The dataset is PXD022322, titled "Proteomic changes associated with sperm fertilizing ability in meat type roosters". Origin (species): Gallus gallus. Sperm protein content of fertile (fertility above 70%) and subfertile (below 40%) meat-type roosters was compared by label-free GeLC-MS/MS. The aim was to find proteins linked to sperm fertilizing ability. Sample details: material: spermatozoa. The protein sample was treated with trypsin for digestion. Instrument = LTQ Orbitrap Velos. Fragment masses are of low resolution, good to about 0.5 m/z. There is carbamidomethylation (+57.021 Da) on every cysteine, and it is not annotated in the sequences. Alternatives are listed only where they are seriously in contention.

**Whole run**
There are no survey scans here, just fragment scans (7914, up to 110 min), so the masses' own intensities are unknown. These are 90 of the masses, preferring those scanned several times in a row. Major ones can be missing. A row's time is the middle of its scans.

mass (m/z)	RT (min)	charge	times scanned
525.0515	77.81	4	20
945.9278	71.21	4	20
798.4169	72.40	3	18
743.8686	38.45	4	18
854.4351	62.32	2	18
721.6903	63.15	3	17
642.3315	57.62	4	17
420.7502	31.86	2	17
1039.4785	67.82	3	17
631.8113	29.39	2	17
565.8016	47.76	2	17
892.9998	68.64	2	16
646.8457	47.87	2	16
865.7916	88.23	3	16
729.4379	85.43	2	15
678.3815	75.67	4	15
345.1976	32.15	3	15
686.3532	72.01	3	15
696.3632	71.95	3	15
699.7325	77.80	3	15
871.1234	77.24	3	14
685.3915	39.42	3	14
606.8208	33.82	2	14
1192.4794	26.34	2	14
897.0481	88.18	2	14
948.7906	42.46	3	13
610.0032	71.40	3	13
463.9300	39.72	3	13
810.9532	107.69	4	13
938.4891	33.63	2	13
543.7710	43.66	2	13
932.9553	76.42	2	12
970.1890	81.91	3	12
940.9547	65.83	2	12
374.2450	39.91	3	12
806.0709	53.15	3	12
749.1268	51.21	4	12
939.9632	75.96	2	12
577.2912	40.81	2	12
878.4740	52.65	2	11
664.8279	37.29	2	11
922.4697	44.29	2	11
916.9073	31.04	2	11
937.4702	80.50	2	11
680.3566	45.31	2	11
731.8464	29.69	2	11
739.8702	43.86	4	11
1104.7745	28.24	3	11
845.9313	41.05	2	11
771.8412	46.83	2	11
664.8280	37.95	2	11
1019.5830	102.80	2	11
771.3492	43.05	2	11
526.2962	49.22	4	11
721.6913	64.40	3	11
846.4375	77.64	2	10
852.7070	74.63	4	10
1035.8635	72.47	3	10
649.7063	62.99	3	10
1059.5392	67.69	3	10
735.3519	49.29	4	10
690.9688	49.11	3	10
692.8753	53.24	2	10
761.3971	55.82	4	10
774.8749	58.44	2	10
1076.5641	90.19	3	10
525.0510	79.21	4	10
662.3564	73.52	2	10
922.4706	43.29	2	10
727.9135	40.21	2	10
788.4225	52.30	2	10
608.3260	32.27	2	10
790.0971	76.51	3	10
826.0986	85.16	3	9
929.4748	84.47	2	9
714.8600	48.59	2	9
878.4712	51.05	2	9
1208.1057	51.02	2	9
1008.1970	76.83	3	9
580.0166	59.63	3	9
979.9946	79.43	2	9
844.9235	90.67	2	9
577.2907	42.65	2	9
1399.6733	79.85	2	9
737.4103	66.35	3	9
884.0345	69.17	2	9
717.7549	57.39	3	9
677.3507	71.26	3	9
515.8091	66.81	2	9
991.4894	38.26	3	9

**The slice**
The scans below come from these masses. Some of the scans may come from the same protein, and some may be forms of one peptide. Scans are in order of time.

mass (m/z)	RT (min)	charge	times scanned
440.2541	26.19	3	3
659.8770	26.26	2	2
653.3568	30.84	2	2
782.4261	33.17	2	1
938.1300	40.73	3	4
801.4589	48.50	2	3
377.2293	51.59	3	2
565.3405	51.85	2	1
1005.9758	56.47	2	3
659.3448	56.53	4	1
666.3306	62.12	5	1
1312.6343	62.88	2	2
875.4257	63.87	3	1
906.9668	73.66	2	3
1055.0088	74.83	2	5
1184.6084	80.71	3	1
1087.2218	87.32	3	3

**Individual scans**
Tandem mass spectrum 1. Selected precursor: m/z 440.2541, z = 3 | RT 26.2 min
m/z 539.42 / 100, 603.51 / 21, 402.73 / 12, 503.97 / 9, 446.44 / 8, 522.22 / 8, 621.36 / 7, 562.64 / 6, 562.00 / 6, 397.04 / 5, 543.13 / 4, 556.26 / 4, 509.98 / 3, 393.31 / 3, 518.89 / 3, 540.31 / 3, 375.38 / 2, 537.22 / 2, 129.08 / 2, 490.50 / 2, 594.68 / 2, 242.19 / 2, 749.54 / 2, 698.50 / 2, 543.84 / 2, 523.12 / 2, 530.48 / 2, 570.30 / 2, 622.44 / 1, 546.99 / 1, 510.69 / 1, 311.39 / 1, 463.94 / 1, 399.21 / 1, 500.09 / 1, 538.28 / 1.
Call: IKADAAKVEAFR (99%)
From: Phosphoglycerate kinase (PGK, P51903)
Fragment assignments:
393.31  y3
446.44  y8^2
490.50  b10-18^2
503.97  y9^2
522.22  y4
523.12  y4 M+1
539.42  y10^2
603.51  y11^2
621.36  y5
622.44  y5 M+1
698.50  b7

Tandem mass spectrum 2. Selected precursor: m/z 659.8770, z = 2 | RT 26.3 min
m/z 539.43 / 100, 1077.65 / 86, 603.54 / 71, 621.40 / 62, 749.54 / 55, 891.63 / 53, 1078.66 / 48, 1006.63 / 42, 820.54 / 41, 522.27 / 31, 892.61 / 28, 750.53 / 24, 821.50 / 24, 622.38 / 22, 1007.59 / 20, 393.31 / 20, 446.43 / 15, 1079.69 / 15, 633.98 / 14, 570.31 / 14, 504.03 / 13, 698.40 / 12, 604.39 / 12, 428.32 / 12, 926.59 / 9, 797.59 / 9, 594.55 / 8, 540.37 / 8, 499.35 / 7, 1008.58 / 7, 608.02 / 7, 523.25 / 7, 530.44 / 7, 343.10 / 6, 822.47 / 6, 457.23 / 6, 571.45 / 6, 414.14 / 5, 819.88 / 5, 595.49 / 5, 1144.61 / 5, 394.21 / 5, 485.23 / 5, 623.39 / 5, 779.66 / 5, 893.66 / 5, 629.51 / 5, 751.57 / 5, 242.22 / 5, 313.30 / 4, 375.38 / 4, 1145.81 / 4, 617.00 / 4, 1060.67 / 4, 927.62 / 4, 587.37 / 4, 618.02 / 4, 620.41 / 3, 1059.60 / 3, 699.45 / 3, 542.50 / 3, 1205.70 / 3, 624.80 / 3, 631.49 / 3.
Same neutral mass as scan 1, in a different charge state and at about the same time. Shared peaks include scan 1's b7, y3, y4, y5, y8^2, y9^2, y10^2 and y11^2.
Call: IKADAAKVEAFR (99%)
From: Phosphoglycerate kinase (PGK, P51903)
Fragment assignments:
242.22  b2
313.30  b3
393.31  y3
394.21  y3 M+1
428.32  b4
446.43  y8^2
499.35  b5
504.03  y9^2
522.27  y4
523.25  y4 M+1
539.43  y10^2
542.50  a6
570.31  b6
571.45  b6 M+1
603.54  y11^2
621.40  y5
622.38  y5 M+1
698.40  b7
699.45  b7 M+1
749.54  y6
750.53  y6 M+1
779.66  b8-18
797.59  b8
820.54  y7
821.50  y7 M+1
891.63  y8
892.61  y8 M+1
926.59  b9
927.62  b9 M+1
1006.63  y9
1007.59  y9 M+1
1059.60  y10-18
1060.67  y10-17
1077.65  y10
1078.66  y10 M+1
1144.61  b11
1145.81  b11 M+1
1205.70  y11

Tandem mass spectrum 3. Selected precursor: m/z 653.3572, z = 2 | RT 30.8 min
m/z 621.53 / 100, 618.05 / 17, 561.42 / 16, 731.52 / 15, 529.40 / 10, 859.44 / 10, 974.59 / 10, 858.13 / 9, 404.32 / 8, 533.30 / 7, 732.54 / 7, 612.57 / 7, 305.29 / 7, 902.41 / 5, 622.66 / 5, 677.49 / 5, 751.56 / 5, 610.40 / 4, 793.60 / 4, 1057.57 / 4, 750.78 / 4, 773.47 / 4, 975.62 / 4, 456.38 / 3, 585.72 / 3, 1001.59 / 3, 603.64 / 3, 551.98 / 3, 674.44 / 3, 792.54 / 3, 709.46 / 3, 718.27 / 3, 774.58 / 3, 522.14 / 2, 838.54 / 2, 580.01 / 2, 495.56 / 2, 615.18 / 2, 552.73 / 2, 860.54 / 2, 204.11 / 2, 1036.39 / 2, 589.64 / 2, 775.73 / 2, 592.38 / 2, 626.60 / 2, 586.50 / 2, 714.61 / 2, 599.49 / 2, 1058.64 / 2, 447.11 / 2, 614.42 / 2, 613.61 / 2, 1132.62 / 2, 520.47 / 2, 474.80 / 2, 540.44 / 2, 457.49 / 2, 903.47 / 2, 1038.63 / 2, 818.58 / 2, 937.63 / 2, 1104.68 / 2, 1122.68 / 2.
Call: ALM(+15.99)DKVVEVTGK (99%)
From: Phosphoglycerate kinase (PGK, P51903)
Fragment assignments:
204.11  y2
305.29  y3
404.32  y4
533.30  y5
561.42  y10^2
614.42  y6-18
618.05  y11^2
674.44  b6
731.52  y7
732.54  y7 M+1
773.47  b7
859.44  y8
860.54  y8 M+1
902.41  b8
903.47  b8 M+1
974.59  y9
975.62  y9 M+1
1001.59  b9

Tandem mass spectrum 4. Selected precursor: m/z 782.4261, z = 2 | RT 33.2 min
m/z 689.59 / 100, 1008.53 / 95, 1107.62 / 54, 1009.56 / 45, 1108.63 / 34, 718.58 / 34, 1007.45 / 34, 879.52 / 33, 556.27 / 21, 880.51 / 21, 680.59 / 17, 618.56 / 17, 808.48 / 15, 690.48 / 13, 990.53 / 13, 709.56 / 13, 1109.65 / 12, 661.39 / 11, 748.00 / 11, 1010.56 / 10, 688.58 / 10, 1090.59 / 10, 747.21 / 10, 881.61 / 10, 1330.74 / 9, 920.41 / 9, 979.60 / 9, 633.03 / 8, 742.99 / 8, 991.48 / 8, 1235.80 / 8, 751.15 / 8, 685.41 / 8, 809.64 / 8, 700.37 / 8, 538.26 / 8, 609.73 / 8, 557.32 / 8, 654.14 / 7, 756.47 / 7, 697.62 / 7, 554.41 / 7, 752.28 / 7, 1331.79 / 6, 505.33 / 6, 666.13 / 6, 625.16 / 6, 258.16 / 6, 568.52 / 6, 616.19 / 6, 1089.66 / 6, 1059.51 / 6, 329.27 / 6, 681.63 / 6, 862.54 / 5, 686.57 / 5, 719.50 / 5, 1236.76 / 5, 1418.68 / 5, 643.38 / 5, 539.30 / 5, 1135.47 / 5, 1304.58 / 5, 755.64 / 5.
Call: ADAAKVEAFRASLSK (99%)
From: Phosphoglycerate kinase (PGK, P51903)
Fragment assignments:
258.16  b3
505.33  y5
538.26  b6-18
554.41  y10^2
556.27  b6
557.32  b6 M+1
618.56  y11^2
643.38  y6-18
661.39  y6
680.59  y13-18^2
685.41  b7
689.59  y13^2
709.56  b14^2
747.21  y14^2
756.47  b8
808.48  y7
809.64  y7 M+1
862.54  y8-17
879.52  y8
880.51  y8 M+1
990.53  y9-18
1008.53  y9
1009.56  y9 M+1
1059.51  b10
1089.66  y10-18
1090.59  y10-17
1107.62  y10
1108.63  y10 M+1
1235.80  y11
1236.76  y11 M+1
1330.74  b13
1331.79  b13 M+1

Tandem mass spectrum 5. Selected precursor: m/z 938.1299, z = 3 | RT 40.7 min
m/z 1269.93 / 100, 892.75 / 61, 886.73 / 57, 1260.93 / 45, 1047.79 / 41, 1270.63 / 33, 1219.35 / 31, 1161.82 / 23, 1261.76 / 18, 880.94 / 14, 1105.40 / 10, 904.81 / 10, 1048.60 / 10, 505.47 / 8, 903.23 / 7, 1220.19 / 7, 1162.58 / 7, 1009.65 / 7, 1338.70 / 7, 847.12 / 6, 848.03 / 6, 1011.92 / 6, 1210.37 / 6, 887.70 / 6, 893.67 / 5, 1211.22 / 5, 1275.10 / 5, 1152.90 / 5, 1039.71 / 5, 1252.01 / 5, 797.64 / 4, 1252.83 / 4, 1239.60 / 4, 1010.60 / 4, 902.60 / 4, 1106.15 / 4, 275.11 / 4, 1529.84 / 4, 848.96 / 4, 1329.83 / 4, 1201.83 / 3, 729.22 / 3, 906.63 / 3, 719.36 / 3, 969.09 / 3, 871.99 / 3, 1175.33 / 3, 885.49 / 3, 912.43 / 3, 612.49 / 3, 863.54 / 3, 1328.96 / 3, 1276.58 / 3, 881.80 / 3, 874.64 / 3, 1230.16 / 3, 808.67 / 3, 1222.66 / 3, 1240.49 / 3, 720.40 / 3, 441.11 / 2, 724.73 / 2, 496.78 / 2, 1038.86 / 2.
Call: HHTDLDASKITHGQFDERYVLSSR (99%)
From: Creatine kinase S-type, mitochondrial (CKMT2, P11009)
Fragment assignments:
275.11  b2
505.47  y8^2
719.36  b6
729.22  y12^2
797.64  y13^2
863.54  y7-17
886.73  y23-18^3
892.75  y23^3
902.60  b16^2
904.81  y15^2
1009.65  y8
1010.60  y8 M+1
1047.79  y18^2
1105.40  y19^2
1161.82  y20^2
1219.35  y21^2
1260.93  y22-18^2
1269.93  y22^2

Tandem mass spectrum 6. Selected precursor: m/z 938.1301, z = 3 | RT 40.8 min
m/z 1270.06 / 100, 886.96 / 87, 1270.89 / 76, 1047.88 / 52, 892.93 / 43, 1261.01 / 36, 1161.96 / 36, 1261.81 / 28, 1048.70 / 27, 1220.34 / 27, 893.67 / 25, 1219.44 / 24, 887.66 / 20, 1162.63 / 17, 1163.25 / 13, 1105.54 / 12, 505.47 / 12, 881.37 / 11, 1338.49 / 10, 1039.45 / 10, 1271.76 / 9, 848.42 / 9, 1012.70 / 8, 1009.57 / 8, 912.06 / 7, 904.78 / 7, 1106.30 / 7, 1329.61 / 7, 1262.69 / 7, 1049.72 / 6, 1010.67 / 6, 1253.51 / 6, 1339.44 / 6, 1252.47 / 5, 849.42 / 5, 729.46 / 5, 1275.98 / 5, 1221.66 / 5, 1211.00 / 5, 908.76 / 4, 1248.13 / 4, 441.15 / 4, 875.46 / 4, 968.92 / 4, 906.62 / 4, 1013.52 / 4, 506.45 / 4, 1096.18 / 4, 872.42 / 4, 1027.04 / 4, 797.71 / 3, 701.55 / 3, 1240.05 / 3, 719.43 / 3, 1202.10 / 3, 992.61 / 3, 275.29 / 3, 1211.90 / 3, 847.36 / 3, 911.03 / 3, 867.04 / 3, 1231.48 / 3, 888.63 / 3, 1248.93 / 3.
Same precursor as scan 5 and at about the same time. Recurring here: scan 5's y8, y8^2, y13^2, y18^2, y19^2, y20^2, y22^2 and y23^3.
Call: HHTDLDASKITHGQFDERYVLSSR (99%)
From: Creatine kinase S-type, mitochondrial (CKMT2, P11009)
Fragment assignments:
275.29  b2
505.47  y8^2
719.43  b6
797.71  y13^2
892.93  y23^3
893.67  b16-18^2
992.61  y8-17
1009.57  y8
1010.67  y8 M+1
1047.88  y18^2
1105.54  y19^2
1161.96  y20^2
1219.44  y21^2 or b11
1270.06  y22^2
1338.49  y23^2

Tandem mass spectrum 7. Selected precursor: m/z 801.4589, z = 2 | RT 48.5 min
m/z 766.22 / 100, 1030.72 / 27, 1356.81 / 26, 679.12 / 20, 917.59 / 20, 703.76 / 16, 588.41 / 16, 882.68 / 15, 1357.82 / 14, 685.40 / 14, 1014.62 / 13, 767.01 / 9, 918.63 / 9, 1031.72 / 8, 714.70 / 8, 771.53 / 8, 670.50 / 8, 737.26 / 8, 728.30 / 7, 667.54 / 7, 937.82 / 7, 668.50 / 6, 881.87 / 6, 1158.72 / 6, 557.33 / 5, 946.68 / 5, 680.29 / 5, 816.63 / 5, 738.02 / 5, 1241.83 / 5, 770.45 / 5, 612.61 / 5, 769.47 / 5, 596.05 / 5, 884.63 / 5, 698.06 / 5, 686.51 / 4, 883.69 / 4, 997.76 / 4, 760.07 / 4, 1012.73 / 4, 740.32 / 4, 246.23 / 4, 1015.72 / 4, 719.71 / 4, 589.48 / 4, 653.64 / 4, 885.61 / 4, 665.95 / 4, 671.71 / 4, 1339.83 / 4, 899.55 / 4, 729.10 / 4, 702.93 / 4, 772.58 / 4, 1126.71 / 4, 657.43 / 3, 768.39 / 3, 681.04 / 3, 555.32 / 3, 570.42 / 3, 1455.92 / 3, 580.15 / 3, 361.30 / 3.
Call: (+42.01)-SLSNKLTLDKVDVK (99%)
From: Phosphoglycerate kinase (PGK, P51903)
Fragment assignments:
246.23  y2
361.30  y3
555.32  b5-17
570.42  y5-18
588.41  y5
589.48  y5 M+1
657.43  a6
667.54  b6-18
679.12  b12^2
685.40  b6
768.39  b7-18
769.47  b7-17
816.63  y7
882.68  b8-17
883.69  b8-17 M+1
917.59  y8
918.63  y8 M+1
1012.73  y9-18
1014.62  b9
1015.72  b9 M+1
1030.72  y9
1031.72  y9 M+1
1158.72  y10
1241.83  b11
1339.83  b12-17
1356.81  b12
1357.82  b12 M+1

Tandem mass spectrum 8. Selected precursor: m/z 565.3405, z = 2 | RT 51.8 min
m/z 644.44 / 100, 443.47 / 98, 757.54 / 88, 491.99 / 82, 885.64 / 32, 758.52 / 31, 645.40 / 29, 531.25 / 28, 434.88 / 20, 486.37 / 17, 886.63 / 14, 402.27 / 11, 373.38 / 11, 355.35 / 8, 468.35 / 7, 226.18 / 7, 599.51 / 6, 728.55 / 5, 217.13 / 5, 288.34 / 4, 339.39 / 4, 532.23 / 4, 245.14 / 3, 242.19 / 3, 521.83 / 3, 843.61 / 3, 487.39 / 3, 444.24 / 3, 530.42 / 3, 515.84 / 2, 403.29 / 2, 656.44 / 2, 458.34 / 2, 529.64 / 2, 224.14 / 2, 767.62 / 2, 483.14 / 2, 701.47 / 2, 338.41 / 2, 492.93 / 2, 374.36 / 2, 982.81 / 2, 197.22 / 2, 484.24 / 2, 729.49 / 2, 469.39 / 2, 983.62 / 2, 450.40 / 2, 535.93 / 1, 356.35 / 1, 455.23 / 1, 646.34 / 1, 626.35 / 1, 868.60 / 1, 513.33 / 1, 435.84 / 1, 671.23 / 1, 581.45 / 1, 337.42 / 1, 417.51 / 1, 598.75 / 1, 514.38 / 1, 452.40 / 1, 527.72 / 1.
Call: FPKILENLR (99%)
From: Creatine kinase S-type, mitochondrial (CKMT2, P11009) (or a close relative)
Fragment assignments:
217.13  a2
245.14  b2
288.34  y2
355.35  b3-18
373.38  b3
374.36  b3 M+1
402.27  y3
403.29  y3 M+1
443.47  y7^2
458.34  a4
468.35  b4-18
486.37  b4
487.39  b4 M+1
491.99  y8^2
531.25  y4
532.23  y4 M+1
599.51  b5
644.44  y5
645.40  y5 M+1
728.55  b6
729.49  b6 M+1
757.54  y6
758.52  y6 M+1
885.64  y7
886.63  y7 M+1

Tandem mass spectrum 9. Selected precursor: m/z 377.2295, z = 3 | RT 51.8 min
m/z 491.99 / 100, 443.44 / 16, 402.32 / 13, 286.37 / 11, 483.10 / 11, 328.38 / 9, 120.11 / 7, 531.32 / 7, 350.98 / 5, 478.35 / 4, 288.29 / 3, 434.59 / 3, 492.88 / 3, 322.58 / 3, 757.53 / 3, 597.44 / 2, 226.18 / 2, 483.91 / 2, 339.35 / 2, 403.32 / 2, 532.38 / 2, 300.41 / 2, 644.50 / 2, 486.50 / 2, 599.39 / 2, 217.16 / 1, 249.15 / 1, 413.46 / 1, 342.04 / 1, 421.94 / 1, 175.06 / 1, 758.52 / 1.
The same neutral mass as scan 8, in a different charge state and at about the same time. Shared peaks include that scan's y2, y3, y4, y5, y6, y7^2 and y8^2.
Call: FPKILENLR (99%)
From: Creatine kinase S-type, mitochondrial (CKMT2, P11009) (or a close relative)
Fragment assignments:
288.29  y2
328.38  y8^3
402.32  y3
403.32  y3 M+1
443.44  y7^2
478.35  b8^2
483.10  y8-18^2
491.99  y8^2
531.32  y4
532.38  y4 M+1
644.50  y5
757.53  y6
758.52  y6 M+1

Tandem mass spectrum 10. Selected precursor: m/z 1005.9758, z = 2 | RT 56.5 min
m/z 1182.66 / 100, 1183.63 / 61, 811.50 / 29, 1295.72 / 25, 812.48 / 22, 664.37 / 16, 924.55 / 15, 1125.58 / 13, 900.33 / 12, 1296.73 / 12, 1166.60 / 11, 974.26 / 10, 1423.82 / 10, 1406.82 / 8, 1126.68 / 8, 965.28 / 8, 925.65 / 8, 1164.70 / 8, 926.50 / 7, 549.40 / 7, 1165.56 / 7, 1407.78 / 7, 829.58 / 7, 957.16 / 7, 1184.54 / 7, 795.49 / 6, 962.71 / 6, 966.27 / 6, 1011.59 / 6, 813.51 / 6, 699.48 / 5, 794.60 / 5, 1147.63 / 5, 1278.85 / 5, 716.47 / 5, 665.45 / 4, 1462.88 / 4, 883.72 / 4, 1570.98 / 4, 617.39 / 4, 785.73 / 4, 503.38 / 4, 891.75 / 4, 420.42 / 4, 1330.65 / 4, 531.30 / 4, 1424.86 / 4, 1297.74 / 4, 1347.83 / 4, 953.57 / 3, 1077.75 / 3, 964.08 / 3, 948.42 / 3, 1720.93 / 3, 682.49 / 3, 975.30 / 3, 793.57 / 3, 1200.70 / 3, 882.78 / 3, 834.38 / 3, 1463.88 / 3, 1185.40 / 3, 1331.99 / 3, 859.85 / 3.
Call: VLNNM(+15.99)QIGNSLFDEEGSK (99%)
From: Phosphoglycerate kinase (PGK, P51903)
Fragment assignments:
420.42  y4
531.30  y5-18
549.40  y5
664.37  y6
665.45  y6 M+1
699.48  b6-17
716.47  b6
811.50  y7 or b7-18
829.58  b7
900.33  y16^2
924.55  y8
925.65  y8 M+1
1011.59  y9
1125.58  y10
1126.68  y10 M+1
1164.70  y11-18
1182.66  y11
1183.63  y11 M+1
1200.70  b11
1295.72  y12
1296.73  y12 M+1
1347.83  b12
1406.82  y13-17
1407.78  y13-17 M+1
1423.82  y13
1424.86  y13 M+1
1462.88  b13
1463.88  b13 M+1
1720.93  b15

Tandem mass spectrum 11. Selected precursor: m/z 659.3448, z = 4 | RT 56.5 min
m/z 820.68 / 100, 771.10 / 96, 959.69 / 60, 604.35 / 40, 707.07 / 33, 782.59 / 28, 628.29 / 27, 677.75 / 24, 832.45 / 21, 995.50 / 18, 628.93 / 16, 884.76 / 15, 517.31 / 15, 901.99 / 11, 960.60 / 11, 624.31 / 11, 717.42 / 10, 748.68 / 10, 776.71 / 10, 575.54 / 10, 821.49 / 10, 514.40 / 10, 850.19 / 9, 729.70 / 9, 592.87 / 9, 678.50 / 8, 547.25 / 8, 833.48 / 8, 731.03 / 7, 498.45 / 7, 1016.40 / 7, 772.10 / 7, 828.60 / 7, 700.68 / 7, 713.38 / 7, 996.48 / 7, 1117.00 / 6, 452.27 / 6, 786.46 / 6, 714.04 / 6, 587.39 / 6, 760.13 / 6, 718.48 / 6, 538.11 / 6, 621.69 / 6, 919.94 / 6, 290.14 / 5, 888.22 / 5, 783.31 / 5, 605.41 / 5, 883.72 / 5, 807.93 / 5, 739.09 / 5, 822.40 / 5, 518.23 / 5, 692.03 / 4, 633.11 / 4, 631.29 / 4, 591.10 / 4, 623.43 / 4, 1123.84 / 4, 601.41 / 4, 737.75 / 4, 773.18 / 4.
Call: LQKRGTGGVDTAAVADVYDISNLDR (99%)
From: Creatine kinase S-type, mitochondrial (CKMT2, P11009)
Fragment assignments:
290.14  y2
514.40  b16^3
517.31  y4
518.23  y4 M+1
592.87  b12^2
604.35  y5
628.29  b13^2
677.75  b20^3 or b14^2
707.07  b21^3
717.42  y6
718.48  y6 M+1
771.10  b16^2
782.59  b23^3
820.68  b17^2
832.45  y7
833.48  y7 M+1
901.99  b18^2
959.69  b19^2
995.50  y8
996.48  y8 M+1

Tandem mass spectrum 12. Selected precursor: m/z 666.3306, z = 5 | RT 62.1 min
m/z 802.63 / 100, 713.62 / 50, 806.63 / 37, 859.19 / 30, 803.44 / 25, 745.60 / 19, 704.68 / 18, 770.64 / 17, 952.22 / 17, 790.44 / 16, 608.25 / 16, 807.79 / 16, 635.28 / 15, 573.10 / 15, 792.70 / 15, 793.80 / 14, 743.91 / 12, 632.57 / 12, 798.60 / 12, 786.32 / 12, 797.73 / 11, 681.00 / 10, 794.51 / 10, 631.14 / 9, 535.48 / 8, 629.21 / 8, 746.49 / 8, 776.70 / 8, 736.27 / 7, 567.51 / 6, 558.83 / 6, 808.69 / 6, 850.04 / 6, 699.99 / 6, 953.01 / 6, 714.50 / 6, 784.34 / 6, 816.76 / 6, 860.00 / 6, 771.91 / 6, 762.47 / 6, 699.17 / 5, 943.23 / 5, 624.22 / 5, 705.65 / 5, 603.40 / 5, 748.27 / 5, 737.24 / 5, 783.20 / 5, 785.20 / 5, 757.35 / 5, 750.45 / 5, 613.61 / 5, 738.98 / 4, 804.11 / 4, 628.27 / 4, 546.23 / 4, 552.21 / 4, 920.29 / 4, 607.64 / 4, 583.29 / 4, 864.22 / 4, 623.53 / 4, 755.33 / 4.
Call: GIWHNNDKTFLVWINEEDHTRVISM(+15.99)EK (90%)
From: Creatine kinase S-type, mitochondrial (CKMT2, P11009)
Fragment assignments:
535.48  y13^3
573.10  y14^3
608.25  b5
635.28  y15^3
681.00  y11^2
713.62  b12^2
745.60  y12^2
802.63  y13^2
806.63  b13^2
859.19  y14^2
952.22  y15^2

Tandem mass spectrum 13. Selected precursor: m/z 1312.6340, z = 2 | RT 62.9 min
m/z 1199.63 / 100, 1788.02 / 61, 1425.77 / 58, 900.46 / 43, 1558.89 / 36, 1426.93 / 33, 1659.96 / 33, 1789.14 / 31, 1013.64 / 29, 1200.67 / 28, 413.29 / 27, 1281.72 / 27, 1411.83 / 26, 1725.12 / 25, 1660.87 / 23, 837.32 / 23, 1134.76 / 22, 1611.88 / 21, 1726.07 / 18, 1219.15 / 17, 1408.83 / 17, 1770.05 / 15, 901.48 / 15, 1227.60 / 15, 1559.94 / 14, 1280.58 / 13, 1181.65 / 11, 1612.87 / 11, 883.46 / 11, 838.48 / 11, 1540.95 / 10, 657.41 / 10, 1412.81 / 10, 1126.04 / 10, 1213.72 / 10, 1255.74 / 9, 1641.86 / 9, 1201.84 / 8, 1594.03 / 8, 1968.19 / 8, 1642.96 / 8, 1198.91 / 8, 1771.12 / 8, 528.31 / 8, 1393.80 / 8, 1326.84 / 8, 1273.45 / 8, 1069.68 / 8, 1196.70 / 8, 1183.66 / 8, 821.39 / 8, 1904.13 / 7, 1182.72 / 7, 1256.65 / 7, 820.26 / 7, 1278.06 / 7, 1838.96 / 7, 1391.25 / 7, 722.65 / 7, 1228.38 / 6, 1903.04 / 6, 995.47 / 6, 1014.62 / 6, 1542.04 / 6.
Call: GIWHNNDKTFLVWINEEDHTR (99%)
From: Creatine kinase S-type, mitochondrial (CKMT2, P11009)
Fragment assignments:
413.29  y3
528.31  y4
657.41  y5
837.32  b7
838.48  b7 M+1
883.46  y7-17
900.46  y7
901.48  y7 M+1
995.47  y8-18
1013.64  y8
1014.62  y8 M+1
1134.76  y18^2
1181.65  y9-18
1182.72  y9-18 M+1
1196.70  b10-17
1199.63  y9
1200.67  y9 M+1
1213.72  b10
1227.60  y19^2
1281.72  y10-17
1326.84  b11
1393.80  y11-18
1408.83  b12-17
1411.83  y11
1412.81  y11 M+1
1425.77  b12
1426.93  b12 M+1
1558.89  y12
1559.94  y12 M+1
1611.88  b13
1612.87  b13 M+1
1641.86  y13-18
1642.96  y13-18 M+1
1659.96  y13
1660.87  y13 M+1
1725.12  b14
1726.07  b14 M+1
1770.05  y14-18
1771.12  y14-18 M+1
1788.02  y14
1789.14  y14 M+1
1838.96  b15
1903.04  y15
1904.13  y15 M+1
1968.19  b16

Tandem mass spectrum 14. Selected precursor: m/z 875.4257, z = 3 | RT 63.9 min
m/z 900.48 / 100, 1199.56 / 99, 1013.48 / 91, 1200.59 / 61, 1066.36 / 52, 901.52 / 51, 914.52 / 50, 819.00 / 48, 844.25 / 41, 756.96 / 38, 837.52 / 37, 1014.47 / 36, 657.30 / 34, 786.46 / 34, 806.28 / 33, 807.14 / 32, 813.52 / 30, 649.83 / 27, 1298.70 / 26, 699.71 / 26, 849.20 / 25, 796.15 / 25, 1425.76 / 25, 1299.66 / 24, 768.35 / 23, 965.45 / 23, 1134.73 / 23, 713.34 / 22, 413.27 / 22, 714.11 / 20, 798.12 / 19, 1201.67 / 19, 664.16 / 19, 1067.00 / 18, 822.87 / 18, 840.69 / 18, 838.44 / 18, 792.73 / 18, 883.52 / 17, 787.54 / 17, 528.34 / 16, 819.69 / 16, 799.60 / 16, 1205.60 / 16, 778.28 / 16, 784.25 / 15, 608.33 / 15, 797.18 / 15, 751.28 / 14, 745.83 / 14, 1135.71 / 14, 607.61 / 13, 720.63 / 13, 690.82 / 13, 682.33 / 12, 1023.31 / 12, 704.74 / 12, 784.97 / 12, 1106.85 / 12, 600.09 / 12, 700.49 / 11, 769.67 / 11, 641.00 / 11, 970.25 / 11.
The same neutral mass as scan 13, at another charge. The peaks in common include that scan's b12, y3, y4, y5, y7, y8, y9 and y18^2.
Call: GIWHNNDKTFLVWINEEDHTR (99%)
From: Creatine kinase S-type, mitochondrial (CKMT2, P11009)
Fragment assignments:
413.27  y3
528.34  y4
607.61  b10^2
608.33  b5
641.00  y10-18^2
649.83  y10^2
657.30  y5
664.16  b11^2
713.34  b12^2
756.96  y18^3
768.35  y6-18
786.46  y6
787.54  y6 M+1
806.28  b13^2
819.00  y19^3
837.52  b7
838.44  b7 M+1
900.48  y7
901.52  y7 M+1
965.45  b8
1013.48  y8
1014.47  y8 M+1
1066.36  y17^2 or b9
1106.85  b18^2
1134.73  y18^2
1199.56  y9
1200.59  y9 M+1
1298.70  y10
1299.66  y10 M+1
1425.76  b12

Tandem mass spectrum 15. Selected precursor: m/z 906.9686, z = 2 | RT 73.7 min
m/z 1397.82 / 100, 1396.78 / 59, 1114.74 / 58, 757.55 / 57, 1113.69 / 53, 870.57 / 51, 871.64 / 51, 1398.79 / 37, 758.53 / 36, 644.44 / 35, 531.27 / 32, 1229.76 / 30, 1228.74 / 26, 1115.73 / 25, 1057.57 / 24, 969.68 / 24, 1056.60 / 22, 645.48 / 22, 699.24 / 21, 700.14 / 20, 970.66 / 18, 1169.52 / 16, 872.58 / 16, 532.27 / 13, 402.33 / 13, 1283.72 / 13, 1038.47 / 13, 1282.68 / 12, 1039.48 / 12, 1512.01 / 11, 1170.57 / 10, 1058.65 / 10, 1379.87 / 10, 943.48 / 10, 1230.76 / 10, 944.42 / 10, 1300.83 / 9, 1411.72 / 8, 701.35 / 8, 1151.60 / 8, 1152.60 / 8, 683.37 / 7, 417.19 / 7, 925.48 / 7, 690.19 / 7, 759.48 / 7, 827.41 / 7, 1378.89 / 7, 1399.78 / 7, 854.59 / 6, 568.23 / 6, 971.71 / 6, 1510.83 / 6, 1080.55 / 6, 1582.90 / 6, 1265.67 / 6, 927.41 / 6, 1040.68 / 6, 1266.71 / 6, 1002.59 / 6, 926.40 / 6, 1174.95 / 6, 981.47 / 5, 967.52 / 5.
Call: ACANPADGSVILLENLR (99%)
From: Phosphoglycerate kinase (PGK, P51903) (or a close relative)
Fragment assignments:
402.33  y3
417.19  b4
531.27  y4
532.27  y4 M+1
568.23  b6-17
644.44  y5
683.37  b7-17
699.24  y13^2
757.55  y6
758.53  y6 M+1
827.41  b9-17
870.57  y7
925.48  b10-18
943.48  b10
969.68  y8
970.66  y8 M+1
1038.47  b11-18
1056.60  y9 or b11
1113.69  y10
1151.60  b12-18
1169.52  b12
1170.57  b12 M+1
1228.74  y11
1265.67  b13-17
1266.71  b13-17 M+1
1282.68  b13
1283.72  b13 M+1
1378.89  y13-18
1379.87  y13-17
1396.78  y13
1411.72  b14
1510.83  y14

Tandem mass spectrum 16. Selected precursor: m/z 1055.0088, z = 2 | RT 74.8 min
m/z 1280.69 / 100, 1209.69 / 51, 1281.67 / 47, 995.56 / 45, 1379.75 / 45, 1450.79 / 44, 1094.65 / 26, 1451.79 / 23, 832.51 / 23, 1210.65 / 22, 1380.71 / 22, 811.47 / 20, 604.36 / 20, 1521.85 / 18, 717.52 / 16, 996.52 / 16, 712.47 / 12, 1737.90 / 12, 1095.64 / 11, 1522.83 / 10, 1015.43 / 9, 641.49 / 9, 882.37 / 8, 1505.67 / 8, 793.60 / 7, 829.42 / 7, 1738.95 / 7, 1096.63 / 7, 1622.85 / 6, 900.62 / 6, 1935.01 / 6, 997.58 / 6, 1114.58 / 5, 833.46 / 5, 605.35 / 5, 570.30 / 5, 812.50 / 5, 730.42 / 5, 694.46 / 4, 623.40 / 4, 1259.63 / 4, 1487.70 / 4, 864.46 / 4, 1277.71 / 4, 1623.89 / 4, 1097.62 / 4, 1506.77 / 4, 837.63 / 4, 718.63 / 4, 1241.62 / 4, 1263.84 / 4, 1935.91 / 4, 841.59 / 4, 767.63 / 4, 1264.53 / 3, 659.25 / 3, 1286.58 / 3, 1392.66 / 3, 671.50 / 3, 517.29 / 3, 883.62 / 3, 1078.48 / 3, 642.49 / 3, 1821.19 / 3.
Relative to scan 11, the neutral mass is about 525.35 Da lighter. Recurring here: scan 11's y4, y5, y6, y7 and y8.
Call: GTGGVDTAAVADVYDISNLDR (99%)
From: Creatine kinase S-type, mitochondrial (CKMT2, P11009)
Fragment assignments:
517.29  y4
570.30  b7-18
604.36  y5
659.25  b8
712.47  b9-18
717.52  y6
718.63  y6 M+1
730.42  b9
811.47  b10-18
812.50  b10-18 M+1
829.42  b10
832.51  y7
833.46  y7 M+1
900.62  b11
995.56  y8
996.52  y8 M+1
1015.43  b12
1094.65  y9
1095.64  y9 M+1
1114.58  b13
1209.69  y10
1210.65  y10 M+1
1259.63  b14-18
1277.71  b14
1280.69  y11
1281.67  y11 M+1
1379.75  y12
1380.71  y12 M+1
1392.66  b15
1450.79  y13
1451.79  y13 M+1
1487.70  b16-18
1505.67  b16
1506.77  b16 M+1
1521.85  y14
1522.83  y14 M+1
1622.85  y15
1623.89  y15 M+1
1737.90  y16
1738.95  y16 M+1
1935.01  b20
1935.91  b20 M+1

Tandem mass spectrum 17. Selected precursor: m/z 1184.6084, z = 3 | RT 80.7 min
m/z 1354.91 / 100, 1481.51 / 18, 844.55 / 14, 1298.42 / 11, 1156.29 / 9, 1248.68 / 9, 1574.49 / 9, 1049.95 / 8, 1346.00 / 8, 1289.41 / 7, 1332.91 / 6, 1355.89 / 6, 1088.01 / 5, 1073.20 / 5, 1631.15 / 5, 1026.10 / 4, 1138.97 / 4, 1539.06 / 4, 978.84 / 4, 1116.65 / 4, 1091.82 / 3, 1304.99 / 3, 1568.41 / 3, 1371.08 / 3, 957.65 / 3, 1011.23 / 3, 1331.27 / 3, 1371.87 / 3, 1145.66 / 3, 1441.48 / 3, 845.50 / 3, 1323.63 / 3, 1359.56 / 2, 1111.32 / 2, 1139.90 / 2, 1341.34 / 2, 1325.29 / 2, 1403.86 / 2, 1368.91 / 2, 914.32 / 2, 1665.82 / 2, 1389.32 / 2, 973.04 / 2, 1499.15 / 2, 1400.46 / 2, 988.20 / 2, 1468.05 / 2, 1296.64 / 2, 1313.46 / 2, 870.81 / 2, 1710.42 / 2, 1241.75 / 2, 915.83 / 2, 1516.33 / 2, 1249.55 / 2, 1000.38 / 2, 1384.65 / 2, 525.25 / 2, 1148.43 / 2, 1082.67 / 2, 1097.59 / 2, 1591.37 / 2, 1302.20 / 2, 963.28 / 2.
Call: WNTEDKVSHVSTGGGASLELLEGKVLPGVDALSSV (99%)
From: Phosphoglycerate kinase (PGK, P51903)
Fragment assignments:
844.55  y9
845.50  y9 M+1
914.32  b18^2
957.65  y10
978.84  b19^2
1049.95  b31^3
1091.82  b21^2
1097.59  b9
1156.29  b22^2
1248.68  b24^2
1289.41  b25-18^2
1298.42  b25^2
1346.00  b26-18^2
1354.91  b26^2
1481.51  b29^2
1539.06  b30^2
1574.49  b31^2
1631.15  b32^2

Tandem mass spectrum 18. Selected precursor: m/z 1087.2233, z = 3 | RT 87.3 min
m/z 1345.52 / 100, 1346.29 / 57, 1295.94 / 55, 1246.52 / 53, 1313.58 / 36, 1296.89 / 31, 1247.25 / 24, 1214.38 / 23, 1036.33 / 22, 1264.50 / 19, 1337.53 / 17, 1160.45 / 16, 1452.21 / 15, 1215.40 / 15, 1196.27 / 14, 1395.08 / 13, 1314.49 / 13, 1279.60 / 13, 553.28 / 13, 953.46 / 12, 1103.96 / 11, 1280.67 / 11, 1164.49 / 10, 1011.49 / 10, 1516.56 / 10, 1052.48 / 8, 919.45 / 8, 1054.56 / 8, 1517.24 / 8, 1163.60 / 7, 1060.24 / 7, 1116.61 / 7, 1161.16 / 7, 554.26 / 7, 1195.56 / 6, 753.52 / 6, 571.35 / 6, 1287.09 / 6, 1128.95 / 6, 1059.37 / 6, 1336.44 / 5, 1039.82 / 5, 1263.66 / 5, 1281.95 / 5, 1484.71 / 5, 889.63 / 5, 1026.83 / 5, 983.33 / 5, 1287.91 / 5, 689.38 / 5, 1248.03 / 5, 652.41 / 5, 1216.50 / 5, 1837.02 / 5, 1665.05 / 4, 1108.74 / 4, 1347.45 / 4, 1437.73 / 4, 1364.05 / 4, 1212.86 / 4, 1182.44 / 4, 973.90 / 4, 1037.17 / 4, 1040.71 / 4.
Call: EVENVVVTALAGLKGDLSGKYYSLTNM(+15.99)SER (99%)
From: Creatine kinase S-type, mitochondrial (CKMT2, P11009)
Fragment assignments:
553.28  b5-18
571.35  b5
753.52  y6
889.63  b18-18^2
953.46  y8
983.33  y17^2
1011.49  y28^3
1039.82  y18^2
1054.56  b10
1103.96  y20^2
1108.74  b11-17
1116.61  y9
1160.45  y21^2
1164.49  b12-18
1195.56  y22^2
1246.52  y23^2
1279.60  y10
1280.67  y10 M+1
1295.94  y24^2 or b13
1345.52  y25^2
1395.08  y26^2
1452.21  y27^2
1516.56  y28^2
1837.02  y16

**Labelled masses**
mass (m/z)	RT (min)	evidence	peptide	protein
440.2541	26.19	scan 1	IKADAAKVEAFR	PGK
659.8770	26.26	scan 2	IKADAAKVEAFR	PGK
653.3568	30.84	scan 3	ALM(+15.99)DKVVEVTGK	PGK
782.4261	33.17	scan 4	ADAAKVEAFRASLSK	PGK
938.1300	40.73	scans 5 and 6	HHTDLDASKITHGQFDERYVLSSR	CKMT2
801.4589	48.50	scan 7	(+42.01)-SLSNKLTLDKVDVK	PGK
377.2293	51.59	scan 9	FPKILENLR	CKMT2 (or a close relative)
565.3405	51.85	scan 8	FPKILENLR	CKMT2 (or a close relative)
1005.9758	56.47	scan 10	VLNNM(+15.99)QIGNSLFDEEGSK	PGK
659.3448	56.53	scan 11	LQKRGTGGVDTAAVADVYDISNLDR	CKMT2
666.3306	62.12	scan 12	GIWHNNDKTFLVWINEEDHTRVISM(+15.99)EK	CKMT2
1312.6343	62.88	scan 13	GIWHNNDKTFLVWINEEDHTR	CKMT2
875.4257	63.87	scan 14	GIWHNNDKTFLVWINEEDHTR	CKMT2
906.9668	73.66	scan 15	ACANPADGSVILLENLR	PGK (or a close relative)
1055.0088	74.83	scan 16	GTGGVDTAAVADVYDISNLDR	CKMT2
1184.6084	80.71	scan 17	WNTEDKVSHVSTGGGASLELLEGKVLPGVDALSSV	PGK
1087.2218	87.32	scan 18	EVENVVVTALAGLKGDLSGKYYSLTNM(+15.99)SER	CKMT2

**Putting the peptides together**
- Scans 1, 2, 3, 4, 7, 10, 15 and 17: 7 peptides of Phosphoglycerate kinase (PGK, P51903). These scans cover residues 2-15, 107-123, 140-156, 247-264, 354-365 and 383-417 of its 417 residues. 1 of the peptides could also come from a close relative.
- Scans 5, 6, 8, 9, 11, 12, 13, 14, 16 and 18: 7 peptides of Creatine kinase S-type, mitochondrial (CKMT2, P11009). These scans cover residues 141-164, 187-216, 250-276 and 342-375 of its 419 residues. 1 of the peptides could also come from a close relative.